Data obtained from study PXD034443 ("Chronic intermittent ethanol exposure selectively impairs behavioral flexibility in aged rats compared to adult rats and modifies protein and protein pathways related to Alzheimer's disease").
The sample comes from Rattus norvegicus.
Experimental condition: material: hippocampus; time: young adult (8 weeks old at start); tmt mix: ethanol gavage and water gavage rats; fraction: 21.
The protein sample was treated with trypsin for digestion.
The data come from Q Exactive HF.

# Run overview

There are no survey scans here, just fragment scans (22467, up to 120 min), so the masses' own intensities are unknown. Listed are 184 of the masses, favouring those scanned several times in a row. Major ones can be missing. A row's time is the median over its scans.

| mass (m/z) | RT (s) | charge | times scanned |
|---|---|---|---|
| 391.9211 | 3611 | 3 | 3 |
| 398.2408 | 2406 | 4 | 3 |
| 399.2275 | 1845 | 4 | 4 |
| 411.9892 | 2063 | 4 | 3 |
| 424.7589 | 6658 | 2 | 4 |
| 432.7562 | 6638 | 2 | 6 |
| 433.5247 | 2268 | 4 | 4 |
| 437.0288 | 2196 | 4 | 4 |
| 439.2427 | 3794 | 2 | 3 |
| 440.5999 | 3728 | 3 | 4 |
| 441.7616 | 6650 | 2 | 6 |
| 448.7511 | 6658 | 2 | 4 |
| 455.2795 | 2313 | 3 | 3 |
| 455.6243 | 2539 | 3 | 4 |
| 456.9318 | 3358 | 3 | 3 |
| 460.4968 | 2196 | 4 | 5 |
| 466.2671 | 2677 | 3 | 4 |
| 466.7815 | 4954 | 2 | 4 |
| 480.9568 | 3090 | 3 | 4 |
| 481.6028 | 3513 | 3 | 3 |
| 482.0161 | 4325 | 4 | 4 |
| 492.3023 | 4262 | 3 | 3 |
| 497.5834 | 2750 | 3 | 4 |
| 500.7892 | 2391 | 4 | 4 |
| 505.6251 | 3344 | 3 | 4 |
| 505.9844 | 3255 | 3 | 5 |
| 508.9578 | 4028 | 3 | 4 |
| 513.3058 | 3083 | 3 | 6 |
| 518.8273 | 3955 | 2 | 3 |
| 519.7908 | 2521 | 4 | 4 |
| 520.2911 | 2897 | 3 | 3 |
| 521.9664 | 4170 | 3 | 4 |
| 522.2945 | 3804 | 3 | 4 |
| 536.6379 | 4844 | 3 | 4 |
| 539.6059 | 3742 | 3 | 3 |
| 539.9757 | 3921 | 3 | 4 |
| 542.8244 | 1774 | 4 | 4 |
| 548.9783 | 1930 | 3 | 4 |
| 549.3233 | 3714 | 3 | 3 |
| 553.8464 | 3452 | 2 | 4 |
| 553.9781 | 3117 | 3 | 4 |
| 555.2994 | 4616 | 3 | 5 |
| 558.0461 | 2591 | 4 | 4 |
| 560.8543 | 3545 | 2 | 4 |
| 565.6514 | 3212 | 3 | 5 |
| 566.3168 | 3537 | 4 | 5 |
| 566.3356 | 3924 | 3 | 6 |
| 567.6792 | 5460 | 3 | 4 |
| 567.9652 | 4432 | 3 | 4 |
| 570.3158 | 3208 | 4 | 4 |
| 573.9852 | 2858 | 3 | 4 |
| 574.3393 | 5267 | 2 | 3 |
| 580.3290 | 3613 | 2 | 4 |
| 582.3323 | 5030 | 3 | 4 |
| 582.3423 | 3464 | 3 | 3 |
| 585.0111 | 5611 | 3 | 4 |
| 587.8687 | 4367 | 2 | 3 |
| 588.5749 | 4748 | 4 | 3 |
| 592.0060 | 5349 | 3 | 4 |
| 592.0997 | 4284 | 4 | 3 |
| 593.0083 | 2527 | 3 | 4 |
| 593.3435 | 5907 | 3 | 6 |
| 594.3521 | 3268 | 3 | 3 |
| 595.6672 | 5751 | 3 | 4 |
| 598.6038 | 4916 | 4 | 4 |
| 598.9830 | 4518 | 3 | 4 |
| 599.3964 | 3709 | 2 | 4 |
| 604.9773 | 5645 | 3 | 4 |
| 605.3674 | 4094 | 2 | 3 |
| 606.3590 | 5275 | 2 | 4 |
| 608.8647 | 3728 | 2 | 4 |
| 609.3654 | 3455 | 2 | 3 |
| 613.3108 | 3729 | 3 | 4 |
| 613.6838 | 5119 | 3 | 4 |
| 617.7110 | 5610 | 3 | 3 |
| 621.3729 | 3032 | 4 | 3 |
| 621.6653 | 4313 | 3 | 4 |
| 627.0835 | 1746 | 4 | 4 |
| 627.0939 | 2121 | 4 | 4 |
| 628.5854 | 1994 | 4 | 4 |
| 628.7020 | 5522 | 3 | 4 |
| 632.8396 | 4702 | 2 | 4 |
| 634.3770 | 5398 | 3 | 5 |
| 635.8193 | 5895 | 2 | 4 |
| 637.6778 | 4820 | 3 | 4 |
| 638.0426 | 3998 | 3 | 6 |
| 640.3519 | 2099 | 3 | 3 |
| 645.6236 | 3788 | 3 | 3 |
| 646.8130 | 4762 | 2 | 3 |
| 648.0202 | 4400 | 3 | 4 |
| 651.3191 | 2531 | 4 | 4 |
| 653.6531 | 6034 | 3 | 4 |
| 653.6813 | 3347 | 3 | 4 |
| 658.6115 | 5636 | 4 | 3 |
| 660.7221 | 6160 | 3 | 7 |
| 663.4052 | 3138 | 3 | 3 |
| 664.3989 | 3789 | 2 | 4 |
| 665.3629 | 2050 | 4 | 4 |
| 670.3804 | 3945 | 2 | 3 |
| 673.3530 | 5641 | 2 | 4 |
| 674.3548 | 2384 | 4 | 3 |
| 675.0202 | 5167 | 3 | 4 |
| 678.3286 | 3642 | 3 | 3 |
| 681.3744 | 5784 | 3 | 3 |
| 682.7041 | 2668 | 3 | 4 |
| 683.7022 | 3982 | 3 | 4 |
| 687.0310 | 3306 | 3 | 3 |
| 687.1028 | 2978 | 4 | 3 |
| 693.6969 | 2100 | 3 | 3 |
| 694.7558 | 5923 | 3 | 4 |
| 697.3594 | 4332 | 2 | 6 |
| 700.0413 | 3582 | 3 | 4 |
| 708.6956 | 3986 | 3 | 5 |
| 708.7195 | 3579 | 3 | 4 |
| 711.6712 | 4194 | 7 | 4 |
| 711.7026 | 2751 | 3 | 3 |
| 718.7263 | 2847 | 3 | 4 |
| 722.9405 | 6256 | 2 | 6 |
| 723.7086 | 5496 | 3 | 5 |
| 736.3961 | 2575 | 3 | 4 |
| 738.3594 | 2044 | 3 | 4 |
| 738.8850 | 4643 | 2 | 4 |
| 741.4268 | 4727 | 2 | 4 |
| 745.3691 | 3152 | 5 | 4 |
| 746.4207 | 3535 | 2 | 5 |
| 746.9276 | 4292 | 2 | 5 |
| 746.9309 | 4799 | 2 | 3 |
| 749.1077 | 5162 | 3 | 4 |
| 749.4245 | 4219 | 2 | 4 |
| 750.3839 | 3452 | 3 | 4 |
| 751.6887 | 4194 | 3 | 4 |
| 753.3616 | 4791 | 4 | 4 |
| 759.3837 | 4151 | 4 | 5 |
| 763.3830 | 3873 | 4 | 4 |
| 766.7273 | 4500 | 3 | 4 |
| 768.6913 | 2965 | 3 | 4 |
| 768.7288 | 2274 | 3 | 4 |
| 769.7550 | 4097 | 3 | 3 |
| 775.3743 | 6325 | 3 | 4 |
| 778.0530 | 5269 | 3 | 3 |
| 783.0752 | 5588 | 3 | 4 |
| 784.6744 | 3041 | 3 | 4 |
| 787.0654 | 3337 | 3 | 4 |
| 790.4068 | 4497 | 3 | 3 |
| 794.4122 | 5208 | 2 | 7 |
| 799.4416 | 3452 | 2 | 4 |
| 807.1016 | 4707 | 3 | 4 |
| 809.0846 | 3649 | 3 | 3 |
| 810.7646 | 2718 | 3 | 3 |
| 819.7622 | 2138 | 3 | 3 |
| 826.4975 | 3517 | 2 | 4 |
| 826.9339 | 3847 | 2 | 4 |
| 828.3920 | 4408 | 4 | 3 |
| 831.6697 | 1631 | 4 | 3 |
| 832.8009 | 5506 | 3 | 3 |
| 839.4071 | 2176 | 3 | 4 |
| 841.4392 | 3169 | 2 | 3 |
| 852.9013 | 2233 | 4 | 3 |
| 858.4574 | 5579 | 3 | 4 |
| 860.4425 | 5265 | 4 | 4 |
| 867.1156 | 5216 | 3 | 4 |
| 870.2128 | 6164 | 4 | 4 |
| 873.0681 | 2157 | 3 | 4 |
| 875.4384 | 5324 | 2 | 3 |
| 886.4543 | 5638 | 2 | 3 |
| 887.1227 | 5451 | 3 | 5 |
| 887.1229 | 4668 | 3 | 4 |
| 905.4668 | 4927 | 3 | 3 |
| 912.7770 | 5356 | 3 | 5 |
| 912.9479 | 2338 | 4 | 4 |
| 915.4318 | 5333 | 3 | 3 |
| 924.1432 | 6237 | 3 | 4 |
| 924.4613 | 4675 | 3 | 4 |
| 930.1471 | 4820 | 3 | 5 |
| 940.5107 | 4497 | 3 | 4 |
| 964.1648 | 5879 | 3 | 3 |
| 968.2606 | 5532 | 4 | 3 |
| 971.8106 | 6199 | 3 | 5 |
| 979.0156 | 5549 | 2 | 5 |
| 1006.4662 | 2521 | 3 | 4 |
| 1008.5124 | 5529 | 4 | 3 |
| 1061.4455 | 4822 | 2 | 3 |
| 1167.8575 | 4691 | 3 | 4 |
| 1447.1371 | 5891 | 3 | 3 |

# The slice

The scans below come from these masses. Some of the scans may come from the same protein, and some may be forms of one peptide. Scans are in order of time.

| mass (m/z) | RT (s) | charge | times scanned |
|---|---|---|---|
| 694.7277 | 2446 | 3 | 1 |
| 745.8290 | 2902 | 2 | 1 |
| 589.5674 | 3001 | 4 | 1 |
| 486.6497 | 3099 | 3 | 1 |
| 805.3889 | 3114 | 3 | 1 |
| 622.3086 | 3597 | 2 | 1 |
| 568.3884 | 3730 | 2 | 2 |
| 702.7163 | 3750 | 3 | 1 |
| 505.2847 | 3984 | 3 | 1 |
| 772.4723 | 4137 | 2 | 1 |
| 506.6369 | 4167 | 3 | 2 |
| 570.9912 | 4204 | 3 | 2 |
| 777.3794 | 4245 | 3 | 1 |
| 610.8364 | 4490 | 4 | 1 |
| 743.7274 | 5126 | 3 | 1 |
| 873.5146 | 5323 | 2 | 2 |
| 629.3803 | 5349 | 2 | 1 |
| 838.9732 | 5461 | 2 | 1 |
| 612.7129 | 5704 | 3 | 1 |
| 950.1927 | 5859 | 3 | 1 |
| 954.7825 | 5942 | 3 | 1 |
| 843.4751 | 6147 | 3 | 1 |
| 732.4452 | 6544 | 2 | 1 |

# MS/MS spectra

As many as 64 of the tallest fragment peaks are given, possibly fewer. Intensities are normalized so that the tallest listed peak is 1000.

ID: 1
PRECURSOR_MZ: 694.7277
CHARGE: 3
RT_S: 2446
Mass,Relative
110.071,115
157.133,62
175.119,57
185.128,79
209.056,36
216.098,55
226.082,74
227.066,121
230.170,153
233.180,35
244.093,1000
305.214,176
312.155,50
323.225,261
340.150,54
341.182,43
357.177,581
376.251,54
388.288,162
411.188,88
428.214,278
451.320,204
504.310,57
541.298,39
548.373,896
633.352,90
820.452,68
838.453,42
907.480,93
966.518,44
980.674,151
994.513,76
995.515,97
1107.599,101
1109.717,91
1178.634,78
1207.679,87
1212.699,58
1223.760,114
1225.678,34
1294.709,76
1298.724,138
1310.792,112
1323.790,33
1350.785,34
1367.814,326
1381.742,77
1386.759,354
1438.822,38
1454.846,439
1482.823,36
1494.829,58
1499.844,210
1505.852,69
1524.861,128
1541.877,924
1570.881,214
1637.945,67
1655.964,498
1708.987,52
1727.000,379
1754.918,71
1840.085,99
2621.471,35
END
Possible identities: {"DQLALSSGSNEK(tmtpro)PK(tmtpro)": "very high"}
Fragment matches: int. LA-CO = 157.133, int. LA = 185.128, a2 = 216.098, b2-H2O = 226.082, b2-NH3 = 227.066, b2 = 244.093, whole tag = 305.214, b3-NH3 = 340.150, b3 = 357.177, b4-NH3 = 411.188, b4 = 428.214, y1 = 451.320, b5 = 541.298, y2 = 548.373, y3 = 980.674, y4 = 1109.717, y5 = 1223.760, y6 = 1310.792, y7-NH3 = 1350.785, y7 = 1367.814, y8 = 1454.846, y9-NH3 = 1524.861, y9 = 1541.877, y10-NH3 = 1637.945, y11-NH3 = 1708.987

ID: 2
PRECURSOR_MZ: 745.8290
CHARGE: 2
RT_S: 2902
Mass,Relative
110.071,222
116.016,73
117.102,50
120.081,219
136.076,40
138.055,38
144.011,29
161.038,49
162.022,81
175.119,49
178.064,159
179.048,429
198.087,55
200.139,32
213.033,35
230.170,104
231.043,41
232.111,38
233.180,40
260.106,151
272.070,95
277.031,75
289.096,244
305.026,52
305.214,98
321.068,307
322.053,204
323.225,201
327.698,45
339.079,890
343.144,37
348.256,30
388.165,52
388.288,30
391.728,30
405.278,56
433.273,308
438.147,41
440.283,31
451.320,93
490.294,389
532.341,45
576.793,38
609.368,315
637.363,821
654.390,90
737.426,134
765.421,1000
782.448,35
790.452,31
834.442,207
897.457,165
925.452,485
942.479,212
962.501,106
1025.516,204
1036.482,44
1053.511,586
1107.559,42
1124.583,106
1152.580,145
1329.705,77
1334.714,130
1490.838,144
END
Possible identities: {"(tmtpro)-QGFQC(cam)QVC(cam)C(cam)": "very high"}
Fragment matches: immonium F = 120.081, y1-H2O = 161.038, y1 = 179.048, int. VC(cam)-CO = 232.111, int. VC(cam) = 260.106, int. QC(cam) = 289.096, whole tag = 305.214, y2-H2O = 321.068, y2 = 339.079, int. C(cam)QV = 388.165, a1 = 405.278, b1 = 433.273, y3 = 438.147, b2 = 490.294, a3 = 609.368, b3 = 637.363, a4 = 737.426, b4 = 765.421, a5 = 897.457, b5 = 925.452, a6 = 1025.516, b6-NH3 = 1036.482, b6 = 1053.511, a7 = 1124.583, b7 = 1152.580

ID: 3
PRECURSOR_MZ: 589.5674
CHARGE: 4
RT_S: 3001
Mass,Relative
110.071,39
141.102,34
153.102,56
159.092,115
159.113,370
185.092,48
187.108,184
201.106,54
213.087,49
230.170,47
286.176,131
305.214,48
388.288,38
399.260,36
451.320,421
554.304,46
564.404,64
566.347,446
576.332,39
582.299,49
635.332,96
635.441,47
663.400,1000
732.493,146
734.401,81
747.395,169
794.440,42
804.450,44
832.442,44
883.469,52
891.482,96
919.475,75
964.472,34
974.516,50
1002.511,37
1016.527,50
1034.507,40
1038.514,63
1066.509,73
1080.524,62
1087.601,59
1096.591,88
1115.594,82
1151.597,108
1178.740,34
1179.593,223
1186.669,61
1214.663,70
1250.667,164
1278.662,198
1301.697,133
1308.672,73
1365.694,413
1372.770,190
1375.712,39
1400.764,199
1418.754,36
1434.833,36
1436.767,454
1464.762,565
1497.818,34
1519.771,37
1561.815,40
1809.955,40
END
Possible identities: unassigned

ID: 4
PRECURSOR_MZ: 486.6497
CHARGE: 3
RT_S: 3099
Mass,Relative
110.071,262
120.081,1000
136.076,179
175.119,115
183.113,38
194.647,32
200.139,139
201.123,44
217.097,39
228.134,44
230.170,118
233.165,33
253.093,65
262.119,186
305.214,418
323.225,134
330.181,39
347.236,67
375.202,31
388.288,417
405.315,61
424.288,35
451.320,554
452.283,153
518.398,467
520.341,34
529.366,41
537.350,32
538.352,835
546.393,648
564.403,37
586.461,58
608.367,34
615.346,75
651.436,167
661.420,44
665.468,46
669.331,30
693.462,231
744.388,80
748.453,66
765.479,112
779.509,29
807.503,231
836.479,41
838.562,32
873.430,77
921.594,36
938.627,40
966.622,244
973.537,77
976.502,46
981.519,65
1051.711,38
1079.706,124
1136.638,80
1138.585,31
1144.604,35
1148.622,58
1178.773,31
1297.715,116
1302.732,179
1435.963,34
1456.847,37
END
Possible identities: {"K(tmtpro)LFNLSK(tmtpro)": "moderate", "(tmtpro)-KLFNLSK(tmtpro)": "very low"}
Localization is not certain.
Fragment matches under the best match: immonium F = 120.081, int. LS-H2O = 183.113, int. NL-CO = 200.139, int. LS = 201.123, int. NL = 228.134, int. FN = 262.119, whole tag = 305.214, b3 2+ = 347.236, int. LFN = 375.202, a1 = 405.315, y1 = 451.320, b5-NH3 2+ = 452.283, a2 = 518.398, y2-H2O = 520.341, b2-NH3 = 529.366, y2 = 538.352, b2 = 546.393, y3 = 651.436, a3 = 665.468, b3 = 693.462, y4-NH3 = 748.453, y4 = 765.479, a4 = 779.509, b4 = 807.503

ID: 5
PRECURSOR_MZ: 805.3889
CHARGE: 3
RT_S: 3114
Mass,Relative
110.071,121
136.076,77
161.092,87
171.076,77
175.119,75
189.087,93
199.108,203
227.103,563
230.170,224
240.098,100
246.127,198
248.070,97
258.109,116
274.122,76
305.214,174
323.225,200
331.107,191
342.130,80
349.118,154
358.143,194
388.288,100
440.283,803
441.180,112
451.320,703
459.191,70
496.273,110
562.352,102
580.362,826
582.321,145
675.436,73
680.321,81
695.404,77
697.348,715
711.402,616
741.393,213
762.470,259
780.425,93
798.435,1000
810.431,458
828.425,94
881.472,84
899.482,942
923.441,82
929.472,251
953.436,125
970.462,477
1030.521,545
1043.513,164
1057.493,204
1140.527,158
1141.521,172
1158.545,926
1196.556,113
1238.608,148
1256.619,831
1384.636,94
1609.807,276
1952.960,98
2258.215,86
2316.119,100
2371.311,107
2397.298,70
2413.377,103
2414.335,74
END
Possible identities: {"(tmtpro)-TSC(cam)LYNDPEMTSMEK(tmtpro)": "very high"}
Fragment matches: immonium Y = 136.076, int. TS-CO = 161.092, int. TS-H2O = 171.076, int. TS = 189.087, int. PE-CO = 199.108, int. PE = 227.103, int. C(cam)L-CO = 246.127, int. SC(cam) = 248.070, int. C(cam)L = 274.122, whole tag = 305.214, int. DPE = 342.130, int. PEM = 358.143, y1 = 451.320, int. PEMT = 459.191, y2-H2O = 562.352, y2 = 580.362, y3 = 711.402, y4-H2O = 780.425, y4 = 798.435, y5-H2O = 881.472, y5 = 899.482, b5 = 929.472, y6 = 1030.521, b6 = 1043.513, b7-H2O = 1140.527, b7-NH3 = 1141.521, b7 = 1158.545, y8-H2O = 1238.608, y8 = 1256.619, b9 = 1384.636

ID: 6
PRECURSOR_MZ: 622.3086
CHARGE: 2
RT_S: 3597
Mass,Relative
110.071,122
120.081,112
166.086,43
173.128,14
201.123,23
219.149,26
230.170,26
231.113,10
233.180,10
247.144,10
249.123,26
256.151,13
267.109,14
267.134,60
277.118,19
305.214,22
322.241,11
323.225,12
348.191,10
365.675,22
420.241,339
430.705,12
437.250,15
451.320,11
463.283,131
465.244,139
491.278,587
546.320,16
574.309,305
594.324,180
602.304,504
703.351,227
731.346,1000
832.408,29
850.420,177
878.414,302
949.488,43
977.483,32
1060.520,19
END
Possible identities: {"(tmtpro)-C(cam)HEFVTF": "very high"}
Fragment matches: immonium H = 110.071, immonium F = 120.081, y1 = 166.086, int. VT-CO = 173.128, int. VT = 201.123, int. FV-CO = 219.149, int. FV = 247.144, y2-H2O = 249.123, int. HE = 267.109, y2 = 267.134, int. EF = 277.118, whole tag = 305.214, y3-H2O = 348.191, b4-H2O 2+ = 430.705, a1 = 437.250, b1 = 465.244, a2 = 574.309, b2 = 602.304, a3 = 703.351, b3 = 731.346, a4 = 850.420, b4 = 878.414, a5 = 949.488, b5 = 977.483, b6-H2O = 1060.520

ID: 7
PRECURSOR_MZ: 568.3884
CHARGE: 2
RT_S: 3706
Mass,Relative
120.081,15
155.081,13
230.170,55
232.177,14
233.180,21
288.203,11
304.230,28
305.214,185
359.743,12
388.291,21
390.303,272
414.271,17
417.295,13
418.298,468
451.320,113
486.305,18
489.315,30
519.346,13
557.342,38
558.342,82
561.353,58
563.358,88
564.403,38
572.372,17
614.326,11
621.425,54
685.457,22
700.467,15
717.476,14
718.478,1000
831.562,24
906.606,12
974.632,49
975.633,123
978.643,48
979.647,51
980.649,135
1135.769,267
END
Possible identities: none found

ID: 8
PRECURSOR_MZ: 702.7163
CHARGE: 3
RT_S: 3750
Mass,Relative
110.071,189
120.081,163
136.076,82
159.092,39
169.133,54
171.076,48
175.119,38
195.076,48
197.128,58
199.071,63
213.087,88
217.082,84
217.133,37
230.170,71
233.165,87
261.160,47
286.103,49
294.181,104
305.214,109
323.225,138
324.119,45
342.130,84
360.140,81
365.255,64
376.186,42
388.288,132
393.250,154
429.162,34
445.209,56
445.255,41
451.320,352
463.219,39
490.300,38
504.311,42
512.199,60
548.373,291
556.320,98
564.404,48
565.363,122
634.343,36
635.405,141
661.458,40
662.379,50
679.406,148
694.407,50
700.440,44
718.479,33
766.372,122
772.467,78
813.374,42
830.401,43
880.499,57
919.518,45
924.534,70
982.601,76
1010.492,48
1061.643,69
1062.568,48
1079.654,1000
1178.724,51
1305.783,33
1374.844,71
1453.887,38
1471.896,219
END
Possible identities: {"(ac)-TSESTSPPVVPPLHSPK(tmtpro)": "very high"}
Fragment matches: immonium H = 110.071, int. PV-CO = 169.133, int. PV = 197.128, int. SE-H2O = 199.071, b2-H2O = 213.087, int. SE = 217.082, int. PPV = 294.181, whole tag = 305.214, b3-H2O = 342.130, b3 = 360.140, int. PPVV = 393.250, b4-H2O = 429.162, int. PPLH = 445.255, y1 = 451.320, int. PPVVP = 490.300, y2 = 548.373, y3 = 635.405, y10-NH3 2+ = 679.406, y4 = 772.467, y6 = 982.601, y7-H2O = 1061.643, y7 = 1079.654, y8 = 1178.724, y10 = 1374.844, y11-H2O = 1453.887, y11 = 1471.896

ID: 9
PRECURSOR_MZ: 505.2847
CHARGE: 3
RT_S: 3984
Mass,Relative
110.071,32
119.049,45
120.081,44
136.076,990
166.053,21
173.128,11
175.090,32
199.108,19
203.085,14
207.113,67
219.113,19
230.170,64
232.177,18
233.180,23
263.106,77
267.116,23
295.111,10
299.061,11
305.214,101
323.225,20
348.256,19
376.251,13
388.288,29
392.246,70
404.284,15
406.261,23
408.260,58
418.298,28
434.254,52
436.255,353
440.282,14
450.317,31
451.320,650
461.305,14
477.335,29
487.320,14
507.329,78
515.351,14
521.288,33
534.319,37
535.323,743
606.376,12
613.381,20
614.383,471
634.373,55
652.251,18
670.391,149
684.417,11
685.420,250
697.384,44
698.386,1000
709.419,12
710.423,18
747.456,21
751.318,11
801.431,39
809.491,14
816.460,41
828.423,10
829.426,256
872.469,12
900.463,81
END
Possible identities: {"(tmtpro)-MVYMAYK(tmtpro)": "very high"}
Fragment matches: immonium Y = 136.076, int. MA-CO = 175.090, int. MA = 203.085, int. YM-CO = 267.116, int. YM = 295.111, whole tag = 305.214, a1 = 408.260, b1 = 436.255, y1 = 451.320, a2 = 507.329, b2 = 535.323, y2 = 614.383, a3 = 670.391, y3 = 685.420, b3 = 698.386, a4 = 801.431, y4 = 816.460, b4 = 829.426, a5 = 872.469, b5 = 900.463

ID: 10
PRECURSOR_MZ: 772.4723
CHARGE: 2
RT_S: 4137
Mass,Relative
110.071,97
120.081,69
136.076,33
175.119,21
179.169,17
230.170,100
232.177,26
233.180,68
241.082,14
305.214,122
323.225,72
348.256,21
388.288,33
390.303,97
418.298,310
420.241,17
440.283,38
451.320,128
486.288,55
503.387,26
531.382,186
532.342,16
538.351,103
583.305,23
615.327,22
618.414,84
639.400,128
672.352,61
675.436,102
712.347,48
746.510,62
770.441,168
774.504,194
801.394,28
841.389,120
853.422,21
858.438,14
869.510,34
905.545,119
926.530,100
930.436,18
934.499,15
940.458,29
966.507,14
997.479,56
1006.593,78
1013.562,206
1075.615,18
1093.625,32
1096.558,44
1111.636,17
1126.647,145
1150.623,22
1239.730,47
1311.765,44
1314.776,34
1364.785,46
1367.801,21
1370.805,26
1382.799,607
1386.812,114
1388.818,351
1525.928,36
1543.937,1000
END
Possible identities: {"(tmtpro)-LISGVMTSK(tmtpro)": "very high"}
Fragment matches: whole tag = 305.214, a1 = 390.303, b1 = 418.298, y1 = 451.320, a2 = 503.387, b2 = 531.382, y2 = 538.351, b3 = 618.414, y3 = 639.400, b4 = 675.436, a5 = 746.510, y4 = 770.441, b5 = 774.504, y5 = 869.510, b6 = 905.545, y6 = 926.530, b7 = 1006.593, y7 = 1013.562, b8-H2O = 1075.615, b8 = 1093.625, y8 = 1126.647, precursor = 1543.937

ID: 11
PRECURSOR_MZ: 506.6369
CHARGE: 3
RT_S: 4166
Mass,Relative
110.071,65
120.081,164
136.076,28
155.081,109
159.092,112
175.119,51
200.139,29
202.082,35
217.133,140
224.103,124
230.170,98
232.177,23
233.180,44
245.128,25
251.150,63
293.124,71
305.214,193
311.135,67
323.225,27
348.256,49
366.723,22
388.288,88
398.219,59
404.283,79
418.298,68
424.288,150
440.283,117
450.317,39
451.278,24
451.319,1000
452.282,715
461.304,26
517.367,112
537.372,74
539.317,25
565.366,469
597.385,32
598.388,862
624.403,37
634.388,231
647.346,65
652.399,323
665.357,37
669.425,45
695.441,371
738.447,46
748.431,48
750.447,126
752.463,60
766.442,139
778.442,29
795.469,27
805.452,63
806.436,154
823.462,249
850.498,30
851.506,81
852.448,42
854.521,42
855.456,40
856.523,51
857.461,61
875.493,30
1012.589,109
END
Possible identities: {"(tmtpro)-FISNGPFK(tmtpro)": "very high"}
Fragment matches: immonium F = 120.081, int. GP = 155.081, int. SN = 202.082, int. PF-CO = 217.133, int. PF = 245.128, whole tag = 305.214, a1 = 424.288, y1 = 451.319, b1 = 452.282, a2 = 537.372, b2 = 565.366, y2 = 598.388, a3 = 624.403, b3-H2O = 634.388, b3 = 652.399, y3 = 695.441, a4 = 738.447, b4-H2O = 748.431, y4 = 752.463, b4 = 766.442, a5 = 795.469, b5-H2O = 805.452, b5-NH3 = 806.436, b5 = 823.462

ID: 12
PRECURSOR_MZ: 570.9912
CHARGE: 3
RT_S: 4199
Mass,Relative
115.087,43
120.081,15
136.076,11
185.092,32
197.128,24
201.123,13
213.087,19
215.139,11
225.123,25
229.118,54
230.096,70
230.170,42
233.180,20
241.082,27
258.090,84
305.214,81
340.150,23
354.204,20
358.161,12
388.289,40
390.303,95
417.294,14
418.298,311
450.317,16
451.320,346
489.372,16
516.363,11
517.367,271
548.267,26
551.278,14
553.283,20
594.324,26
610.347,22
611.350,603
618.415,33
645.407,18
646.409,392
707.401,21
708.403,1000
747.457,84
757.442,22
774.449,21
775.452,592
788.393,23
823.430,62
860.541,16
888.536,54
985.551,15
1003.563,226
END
Possible identities: {"(tmtpro)-IVEELDPC(cam)K(tmtpro)": "very high"}
Fragment matches: int. DP-CO = 185.092, int. VE-CO = 201.123, int. DP = 213.087, int. VE = 229.118, int. PC(cam)-CO = 230.096, int. PC(cam) = 258.090, whole tag = 305.214, int. VEE-H2O = 340.150, int. VEE = 358.161, a1 = 390.303, b1 = 418.298, y1 = 451.320, a2 = 489.372, b2 = 517.367, y2-NH3 = 594.324, y2 = 611.350, a3 = 618.415, b3 = 646.409, y3 = 708.403, a4 = 747.457, b4-H2O = 757.442, b4 = 775.452, y4 = 823.430, a5 = 860.541, b5 = 888.536, b6-H2O = 985.551, b6 = 1003.563

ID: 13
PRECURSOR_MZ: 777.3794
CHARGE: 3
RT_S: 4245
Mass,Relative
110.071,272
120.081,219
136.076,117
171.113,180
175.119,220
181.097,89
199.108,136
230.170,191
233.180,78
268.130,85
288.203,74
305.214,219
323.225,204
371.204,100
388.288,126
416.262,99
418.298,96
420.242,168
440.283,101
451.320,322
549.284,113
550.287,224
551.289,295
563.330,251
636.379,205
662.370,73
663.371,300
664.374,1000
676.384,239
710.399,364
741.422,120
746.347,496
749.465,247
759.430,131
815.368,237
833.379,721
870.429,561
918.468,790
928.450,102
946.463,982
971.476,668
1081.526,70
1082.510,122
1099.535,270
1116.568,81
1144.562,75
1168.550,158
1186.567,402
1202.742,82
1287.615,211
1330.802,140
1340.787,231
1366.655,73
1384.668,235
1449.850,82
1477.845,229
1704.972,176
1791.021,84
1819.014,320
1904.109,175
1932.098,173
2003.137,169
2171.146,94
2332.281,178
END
Possible identities: {"VDRPYDSLPTSQTC(cam)FFQLR": "very high"}
Fragment matches: immonium F = 120.081, immonium Y = 136.076, int. PT-CO = 171.113, y1 = 175.119, int. PT-H2O = 181.097, int. PT = 199.108, y2 = 288.203, b3 = 371.204, y3 = 416.262, y4 = 563.330, y5 = 710.399, b6 = 746.347, b7-H2O = 815.368, b7 = 833.379, y6 = 870.429, a8 = 918.468, b8-H2O = 928.450, b8 = 946.463, y7 = 971.476, y8-H2O = 1081.526, y8-NH3 = 1082.510, y8 = 1099.535, a10 = 1116.568, b10 = 1144.562, y9-H2O = 1168.550, y9 = 1186.567, y10 = 1287.615, y11-H2O = 1366.655, y11 = 1384.668

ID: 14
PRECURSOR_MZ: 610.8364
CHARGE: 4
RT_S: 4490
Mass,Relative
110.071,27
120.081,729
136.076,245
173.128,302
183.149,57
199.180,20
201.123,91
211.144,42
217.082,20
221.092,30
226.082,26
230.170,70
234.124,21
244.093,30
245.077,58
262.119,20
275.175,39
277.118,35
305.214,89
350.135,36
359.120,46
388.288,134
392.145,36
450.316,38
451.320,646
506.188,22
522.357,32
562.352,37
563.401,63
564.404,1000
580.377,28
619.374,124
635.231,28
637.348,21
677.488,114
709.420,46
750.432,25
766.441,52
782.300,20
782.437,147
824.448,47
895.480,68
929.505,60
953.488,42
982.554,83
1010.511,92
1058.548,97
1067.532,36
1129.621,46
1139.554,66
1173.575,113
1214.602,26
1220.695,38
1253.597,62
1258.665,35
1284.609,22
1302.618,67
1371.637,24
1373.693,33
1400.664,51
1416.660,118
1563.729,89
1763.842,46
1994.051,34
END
Possible identities: {"SIYGEK(tmtpro)FEDENFILK(tmtpro)": "very high"}
Fragment matches: immonium F = 120.081, immonium Y = 136.076, a2 = 173.128, b2 = 201.123, int. ED-CO = 217.082, int. YG = 221.092, int. EN-H2O = 226.082, int. NF-CO = 234.124, int. EN = 244.093, int. ED = 245.077, int. NF = 262.119, int. FE = 277.118, whole tag = 305.214, int. YGE = 350.135, int. DEN = 359.120, int. FED = 392.145, y1 = 451.320, int. DENF = 506.188, int. EK(tmtpro) = 562.352, y2 = 564.404, int. K(tmtpro)F = 580.377, int. GEK(tmtpro) = 619.374, y3 = 677.488, int. EK(tmtpro)F = 709.420, int. GEK(tmtpro)F = 766.441, int. YGEK(tmtpro) = 782.437, int. K(tmtpro)FED = 824.448, b6 = 982.554, b7 = 1129.621, b8 = 1258.665, b9 = 1373.693, b12 = 1763.842

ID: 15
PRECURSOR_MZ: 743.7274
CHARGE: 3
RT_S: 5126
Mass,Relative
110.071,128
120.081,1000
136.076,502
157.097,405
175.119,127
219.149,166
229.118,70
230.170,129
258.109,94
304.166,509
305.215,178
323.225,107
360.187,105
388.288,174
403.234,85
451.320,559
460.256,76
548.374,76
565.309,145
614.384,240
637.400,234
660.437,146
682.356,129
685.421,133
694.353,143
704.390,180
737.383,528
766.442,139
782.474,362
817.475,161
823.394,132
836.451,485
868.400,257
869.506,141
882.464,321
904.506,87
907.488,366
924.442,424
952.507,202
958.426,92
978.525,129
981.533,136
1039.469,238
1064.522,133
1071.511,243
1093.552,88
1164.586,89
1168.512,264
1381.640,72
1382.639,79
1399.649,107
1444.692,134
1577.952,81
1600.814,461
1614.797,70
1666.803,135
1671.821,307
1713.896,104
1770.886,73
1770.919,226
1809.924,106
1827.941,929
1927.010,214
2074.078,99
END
Possible identities: {"(tmtpro)-MATEVAADALGEEWK(tmtpro)": "very high"}
Fragment matches: int. AAD = 258.109, whole tag = 305.215, y1 = 451.320, y2 = 637.400, b4 = 737.383, y3 = 766.442, b5 = 836.451, b6 = 907.488, y5 = 952.507, b7 = 978.525, b8 = 1093.552, b9 = 1164.586

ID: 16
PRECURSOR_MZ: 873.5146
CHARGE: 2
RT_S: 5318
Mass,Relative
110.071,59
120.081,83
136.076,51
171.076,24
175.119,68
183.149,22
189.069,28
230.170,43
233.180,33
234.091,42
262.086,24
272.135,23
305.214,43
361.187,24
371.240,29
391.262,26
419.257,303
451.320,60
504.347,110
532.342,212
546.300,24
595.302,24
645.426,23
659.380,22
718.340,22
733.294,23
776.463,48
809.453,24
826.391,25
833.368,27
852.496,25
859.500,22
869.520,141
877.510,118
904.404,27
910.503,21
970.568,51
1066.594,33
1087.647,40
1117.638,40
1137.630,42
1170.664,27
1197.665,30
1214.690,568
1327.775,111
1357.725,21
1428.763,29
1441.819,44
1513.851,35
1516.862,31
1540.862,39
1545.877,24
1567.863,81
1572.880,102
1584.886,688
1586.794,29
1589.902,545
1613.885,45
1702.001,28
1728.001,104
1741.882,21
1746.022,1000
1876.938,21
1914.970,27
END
Possible identities: {"(tmtpro)-NLPFTPILASVNR": "very high"}
Fragment matches: immonium F = 120.081, y1 = 175.119, y2-NH3 = 272.135, whole tag = 305.214, a1 = 391.262, b1 = 419.257, a2 = 504.347, b2 = 532.342, y5 = 546.300, y6 = 659.380, b4 = 776.463, y8-NH3 = 852.496, b5-H2O = 859.500, y8 = 869.520, b5 = 877.510, y9 = 970.568, b7 = 1087.647, y10 = 1117.638, y11-NH3 = 1197.665, y11 = 1214.690, y12 = 1327.775, precursor = 1746.022

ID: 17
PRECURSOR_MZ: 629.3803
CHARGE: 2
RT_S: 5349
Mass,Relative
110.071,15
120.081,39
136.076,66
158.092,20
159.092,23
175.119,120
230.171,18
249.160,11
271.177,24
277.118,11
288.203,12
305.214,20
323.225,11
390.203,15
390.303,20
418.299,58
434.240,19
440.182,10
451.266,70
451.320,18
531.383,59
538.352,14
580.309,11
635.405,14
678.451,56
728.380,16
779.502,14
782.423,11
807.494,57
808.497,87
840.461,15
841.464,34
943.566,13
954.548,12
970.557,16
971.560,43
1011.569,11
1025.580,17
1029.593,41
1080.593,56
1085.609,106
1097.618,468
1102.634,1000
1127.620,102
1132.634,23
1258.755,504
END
Possible identities: {"(tmtpro)-LLFEYLR": "very high"}
Fragment matches: immonium F = 120.081, immonium Y = 136.076, y1-NH3 = 158.092, y1 = 175.119, y2-NH3 = 271.177, y2 = 288.203, whole tag = 305.214, a1 = 390.303, b1 = 418.299, y3-NH3 = 434.240, y3 = 451.266, b2 = 531.383, y4 = 580.309, b3 = 678.451, a4 = 779.502, b4 = 807.494, y6 = 840.461, b5 = 970.557

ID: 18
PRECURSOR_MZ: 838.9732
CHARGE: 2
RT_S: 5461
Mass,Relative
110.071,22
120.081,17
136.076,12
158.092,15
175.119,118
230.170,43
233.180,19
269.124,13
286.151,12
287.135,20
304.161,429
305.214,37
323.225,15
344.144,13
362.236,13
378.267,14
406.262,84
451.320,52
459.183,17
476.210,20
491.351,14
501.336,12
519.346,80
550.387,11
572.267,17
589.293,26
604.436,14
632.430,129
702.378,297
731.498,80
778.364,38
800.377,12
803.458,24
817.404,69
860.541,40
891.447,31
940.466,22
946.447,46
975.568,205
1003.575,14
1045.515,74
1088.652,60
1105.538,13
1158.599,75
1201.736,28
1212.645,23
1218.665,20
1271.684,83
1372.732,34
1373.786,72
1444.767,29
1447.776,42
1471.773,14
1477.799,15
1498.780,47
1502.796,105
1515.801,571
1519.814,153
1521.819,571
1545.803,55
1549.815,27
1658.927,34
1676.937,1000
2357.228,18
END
Possible identities: {"(tmtpro)-TLLVEDILGDER": "very high"}
Fragment matches: y1-NH3 = 158.092, y1 = 175.119, y2-H2O = 286.151, y2-NH3 = 287.135, y2 = 304.161, whole tag = 305.214, int. VED = 344.144, a1 = 378.267, b1 = 406.262, y4-NH3 = 459.183, y4 = 476.210, a2 = 491.351, b2-H2O = 501.336, b2 = 519.346, y5-NH3 = 572.267, y5 = 589.293, a3 = 604.436, b3 = 632.430, y6 = 702.378, b4 = 731.498, y7-NH3 = 800.377, y7 = 817.404, b5 = 860.541, y8 = 946.447, b6 = 975.568, y9 = 1045.515, b7 = 1088.652, y10 = 1158.599, b8 = 1201.736, y11 = 1271.684, b10 = 1373.786, precursor = 1676.937

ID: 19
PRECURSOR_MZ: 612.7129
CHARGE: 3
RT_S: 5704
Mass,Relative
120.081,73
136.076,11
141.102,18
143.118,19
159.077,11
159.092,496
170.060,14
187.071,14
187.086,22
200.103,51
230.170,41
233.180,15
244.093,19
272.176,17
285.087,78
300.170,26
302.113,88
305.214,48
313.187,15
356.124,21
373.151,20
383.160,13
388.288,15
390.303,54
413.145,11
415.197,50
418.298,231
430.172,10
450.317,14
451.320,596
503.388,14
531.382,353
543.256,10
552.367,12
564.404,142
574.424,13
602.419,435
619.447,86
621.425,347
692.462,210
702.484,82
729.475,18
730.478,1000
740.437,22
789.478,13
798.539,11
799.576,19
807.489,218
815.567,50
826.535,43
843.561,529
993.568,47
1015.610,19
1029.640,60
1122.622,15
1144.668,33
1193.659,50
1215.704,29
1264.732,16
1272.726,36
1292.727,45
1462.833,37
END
Possible identities: {"(tmtpro)-IIAQLWDAGIK(tmtpro)": "very high"}
Fragment matches: int. DA-CO = 159.077, immonium W = 159.092, int. DA = 187.071, int. AQ = 200.103, int. DAG = 244.093, int. LW-CO = 272.176, int. LW = 300.170, int. WD = 302.113, whole tag = 305.214, int. IAQ = 313.187, int. WDA = 373.151, a1 = 390.303, int. LWD = 415.197, b1 = 418.298, int. WDAG = 430.172, y1 = 451.320, a2 = 503.388, b2 = 531.382, int. QLWD = 543.256, y2 = 564.404, a3 = 574.424, b3 = 602.419, y3 = 621.425, y4 = 692.462, a4 = 702.484, b4 = 730.478, y5-H2O = 789.478, y5 = 807.489, a5 = 815.567, b5-NH3 = 826.535, b5 = 843.561, y6 = 993.568, b6 = 1029.640, b7 = 1144.668, b8 = 1215.704, b9 = 1272.726

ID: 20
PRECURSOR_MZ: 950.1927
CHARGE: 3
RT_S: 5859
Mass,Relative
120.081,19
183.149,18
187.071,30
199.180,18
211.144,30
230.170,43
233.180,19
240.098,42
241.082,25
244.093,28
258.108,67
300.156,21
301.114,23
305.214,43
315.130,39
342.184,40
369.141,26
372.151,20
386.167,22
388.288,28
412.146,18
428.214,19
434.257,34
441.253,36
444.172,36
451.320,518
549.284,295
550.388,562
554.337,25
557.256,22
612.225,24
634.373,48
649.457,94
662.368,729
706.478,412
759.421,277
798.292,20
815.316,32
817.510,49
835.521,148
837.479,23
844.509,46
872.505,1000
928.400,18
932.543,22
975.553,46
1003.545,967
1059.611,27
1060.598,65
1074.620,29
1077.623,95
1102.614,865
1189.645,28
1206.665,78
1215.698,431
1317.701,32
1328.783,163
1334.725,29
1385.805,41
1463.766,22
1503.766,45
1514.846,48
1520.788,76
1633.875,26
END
Possible identities: {"(tmtpro)-EDIPLMVIIGEQEQNEGVVK(tmtpro)": "very high"}
Fragment matches: int. IP-CO = 183.149, int. GE = 187.071, int. IP = 211.144, int. EQ-H2O = 240.098, int. NE = 244.093, int. EQ = 258.108, int. IGE = 300.156, int. NEG = 301.114, whole tag = 305.214, int. GEQ = 315.130, int. PLM = 342.184, int. EQN = 372.151, int. QEQ = 386.167, int. IGEQ = 428.214, b1 = 434.257, int. PLMV = 441.253, int. GEQE = 444.172, y1 = 451.320, b2 = 549.284, y2 = 550.388, int. PLMVI = 554.337, a3 = 634.373, y3 = 649.457, b3 = 662.368, y4 = 706.478, b4 = 759.421, y5-H2O = 817.510, y5 = 835.521, a5 = 844.509, b5 = 872.505, y6-NH3 = 932.543, a6 = 975.553, b6 = 1003.545, y7-H2O = 1059.611, y7-NH3 = 1060.598, a7 = 1074.620, y7 = 1077.623, b7 = 1102.614, y8-NH3 = 1189.645, y8 = 1206.665, b8 = 1215.698, y9-NH3 = 1317.701, b9 = 1328.783, y9 = 1334.725, b10 = 1385.805, y10 = 1463.766, y11-NH3 = 1503.766, b11 = 1514.846, y11 = 1520.788, y12 = 1633.875

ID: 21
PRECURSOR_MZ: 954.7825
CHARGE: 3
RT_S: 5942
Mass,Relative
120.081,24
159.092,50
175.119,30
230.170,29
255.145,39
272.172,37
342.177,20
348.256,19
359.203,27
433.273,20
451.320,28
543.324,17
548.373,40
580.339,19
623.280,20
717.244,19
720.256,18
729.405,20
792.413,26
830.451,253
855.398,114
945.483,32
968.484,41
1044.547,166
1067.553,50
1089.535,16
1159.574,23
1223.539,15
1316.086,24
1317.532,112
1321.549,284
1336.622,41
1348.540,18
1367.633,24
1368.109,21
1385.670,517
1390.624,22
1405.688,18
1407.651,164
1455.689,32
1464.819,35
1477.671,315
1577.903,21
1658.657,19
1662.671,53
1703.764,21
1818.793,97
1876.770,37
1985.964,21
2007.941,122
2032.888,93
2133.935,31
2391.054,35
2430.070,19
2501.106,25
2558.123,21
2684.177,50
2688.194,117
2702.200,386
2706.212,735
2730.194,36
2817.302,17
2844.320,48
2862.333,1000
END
Possible identities: {"(tmtpro)-GAFC(cam)DLVWSDPEDVDTWAISPR + a sodium ion in place of a proton (+21.982 Da) (site open)": "high"}
Fragment matches: immonium F = 120.081, immonium W = 159.092, y1 = 175.119, y2-NH3 = 255.145, y2 = 272.172, y3-NH3 = 342.177, y3 = 359.203, b2 = 433.273, y5 = 543.324, b3 = 580.339, y6 = 729.405, y7 = 830.451, b5 = 855.398, y8 = 945.483, b6 = 968.484, y9 = 1044.547, b7 = 1067.553, y10 = 1159.574, y12 = 1385.670, b10 = 1477.671, b12 = 1703.764, b13 = 1818.793, y17 = 2007.941, b15 = 2032.888, b16 = 2133.935, b18 = 2391.054, y20 = 2430.070, y21 = 2501.106, precursor = 2862.333

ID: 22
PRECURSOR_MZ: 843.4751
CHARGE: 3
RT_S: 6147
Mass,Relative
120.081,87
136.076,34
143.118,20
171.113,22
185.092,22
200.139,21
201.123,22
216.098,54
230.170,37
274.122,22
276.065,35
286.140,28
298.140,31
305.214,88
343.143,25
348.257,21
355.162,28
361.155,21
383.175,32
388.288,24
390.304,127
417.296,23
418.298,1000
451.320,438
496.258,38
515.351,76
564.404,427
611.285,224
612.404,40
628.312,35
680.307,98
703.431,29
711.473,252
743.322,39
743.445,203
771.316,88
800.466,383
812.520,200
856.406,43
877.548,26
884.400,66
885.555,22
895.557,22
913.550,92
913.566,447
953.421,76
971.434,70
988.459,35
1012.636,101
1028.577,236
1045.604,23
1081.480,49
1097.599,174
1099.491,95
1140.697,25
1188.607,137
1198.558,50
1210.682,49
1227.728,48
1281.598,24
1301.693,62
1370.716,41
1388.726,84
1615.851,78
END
Possible identities: {"(tmtpro)-IPPMGLDC(cam)LSQVTTFLK(tmtpro)": "very high"}
Fragment matches: immonium F = 120.081, int. GL-CO = 143.118, int. GL = 171.113, int. LS = 201.123, int. SQ = 216.098, int. C(cam)L = 274.122, int. DC(cam) = 276.065, int. GLD = 286.140, whole tag = 305.214, int. C(cam)LS-H2O = 343.143, int. C(cam)LS = 361.155, int. PPMG = 383.175, a1 = 390.304, b1 = 418.298, y1 = 451.320, int. PPMGL = 496.258, b2 = 515.351, y2 = 564.404, int. PPMGLD = 611.285, b3 = 612.404, y3 = 711.473, b4 = 743.445, b5 = 800.466, y4 = 812.520, a6 = 885.555, b6 = 913.550, y5 = 913.566, y6 = 1012.636, b7 = 1028.577, y7 = 1140.697, b8 = 1188.607, y8 = 1227.728, b9 = 1301.693, b10-H2O = 1370.716, b10 = 1388.726, b12 = 1615.851

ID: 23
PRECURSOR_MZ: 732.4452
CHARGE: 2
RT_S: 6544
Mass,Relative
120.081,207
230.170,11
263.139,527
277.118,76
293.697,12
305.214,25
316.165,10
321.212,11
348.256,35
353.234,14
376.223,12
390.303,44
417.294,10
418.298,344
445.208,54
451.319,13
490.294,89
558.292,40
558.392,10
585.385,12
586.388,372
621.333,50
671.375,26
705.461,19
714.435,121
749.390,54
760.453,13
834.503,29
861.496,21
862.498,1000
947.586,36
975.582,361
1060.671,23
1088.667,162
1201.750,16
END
Possible identities: {"(tmtpro)-LPAFELLIPF": "very high"}
Fragment matches: immonium F = 120.081, y2 = 263.139, int. FE = 277.118, whole tag = 305.214, int. PAF = 316.165, y3 = 376.223, a1 = 390.303, b1 = 418.298, int. PAFE = 445.208, int. PAFEL = 558.292, a3 = 558.392, b3 = 586.388, int. PAFELL = 671.375, a5 = 834.503, b5 = 862.498, a6 = 947.586, b6 = 975.582, a7 = 1060.671, b7 = 1088.667, b8 = 1201.750

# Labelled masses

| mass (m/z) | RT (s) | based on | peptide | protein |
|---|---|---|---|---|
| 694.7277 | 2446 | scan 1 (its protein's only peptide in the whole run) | DQLALSSGSNEK(tmtpro)PK(tmtpro) | Kndc1 (rests on one peptide) |
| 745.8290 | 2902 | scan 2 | (tmtpro)-QGFQC(cam)QVC(cam)C(cam) | Prkcb (or a close relative) |
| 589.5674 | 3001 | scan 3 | unassigned | - |
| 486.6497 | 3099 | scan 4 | K(tmtpro)LFNLSK(tmtpro) (uncertain) | Rps6, if the peptide is right |
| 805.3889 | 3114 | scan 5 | (tmtpro)-TSC(cam)LYNDPEMTSMEK(tmtpro) | Prune2 |
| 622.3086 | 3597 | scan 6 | (tmtpro)-C(cam)HEFVTF | Prkcb (or a close relative) |
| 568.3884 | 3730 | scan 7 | unassigned | - |
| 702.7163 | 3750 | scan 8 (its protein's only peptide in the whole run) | (ac)-TSESTSPPVVPPLHSPK(tmtpro) | Csdc2 (rests on one peptide) |
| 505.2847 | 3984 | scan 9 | (tmtpro)-MVYMAYK(tmtpro) | Dpysl3 |
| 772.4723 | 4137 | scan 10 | (tmtpro)-LISGVMTSK(tmtpro) | Slc44a1 |
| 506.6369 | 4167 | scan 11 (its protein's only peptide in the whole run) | (tmtpro)-FISNGPFK(tmtpro) | Cdh11 (rests on one peptide) |
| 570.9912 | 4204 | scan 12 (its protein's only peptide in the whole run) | (tmtpro)-IVEELDPC(cam)K(tmtpro) | Sypl1 (rests on one peptide) |
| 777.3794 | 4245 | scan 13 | VDRPYDSLPTSQTC(cam)FFQLR | Herc1 |
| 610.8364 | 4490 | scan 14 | SIYGEK(tmtpro)FEDENFILK(tmtpro) | Ppia |
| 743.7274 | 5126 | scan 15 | (tmtpro)-MATEVAADALGEEWK(tmtpro) | Rps6 |
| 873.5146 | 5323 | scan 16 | (tmtpro)-NLPFTPILASVNR | Slc44a1 |
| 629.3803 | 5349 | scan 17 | (tmtpro)-LLFEYLR | Hars2 |
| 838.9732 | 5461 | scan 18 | (tmtpro)-TLLVEDILGDER | Pde10a |
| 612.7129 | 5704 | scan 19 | (tmtpro)-IIAQLWDAGIK(tmtpro) | Hars2 |
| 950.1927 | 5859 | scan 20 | (tmtpro)-EDIPLMVIIGEQEQNEGVVK(tmtpro) | Hars2 |
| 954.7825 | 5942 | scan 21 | (tmtpro)-GAFC(cam)DLVWSDPEDVDTWAISPR with a sodium ion in place of a proton (+21.982 Da) (unlocalised) | Ppp6c |
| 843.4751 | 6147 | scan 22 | (tmtpro)-IPPMGLDC(cam)LSQVTTFLK(tmtpro) | Herc1 |
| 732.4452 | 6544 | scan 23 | (tmtpro)-LPAFELLIPF | Nlrx1 |

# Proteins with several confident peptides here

- Scans 2 and 6: 2 peptides of Protein kinase C beta type (Prkcb, P68403). These scans cover residues 63-71 and 78-84 of its 671 residues. Each could also come from a close relative.
- Scans 10 and 16: 2 peptides of Choline transporter-like protein 1 (Slc44a1, Q8VII6). These scans cover residues 203-211 and 421-433 of its 656 residues.
- Scans 13 and 22: 2 peptides of HECT and RLD domain containing E3 ubiquitin protein ligase family member 1 (Herc1, A0A0G2JTT6). These scans cover residues 214-230 and 4806-4824 of its 4869 residues.
- Scans 17, 19 and 20: 3 peptides of histidine--tRNA ligase (Hars2, F1M9C9). These scans cover residues 306-312, 429-439 and 460-479 of its 507 residues.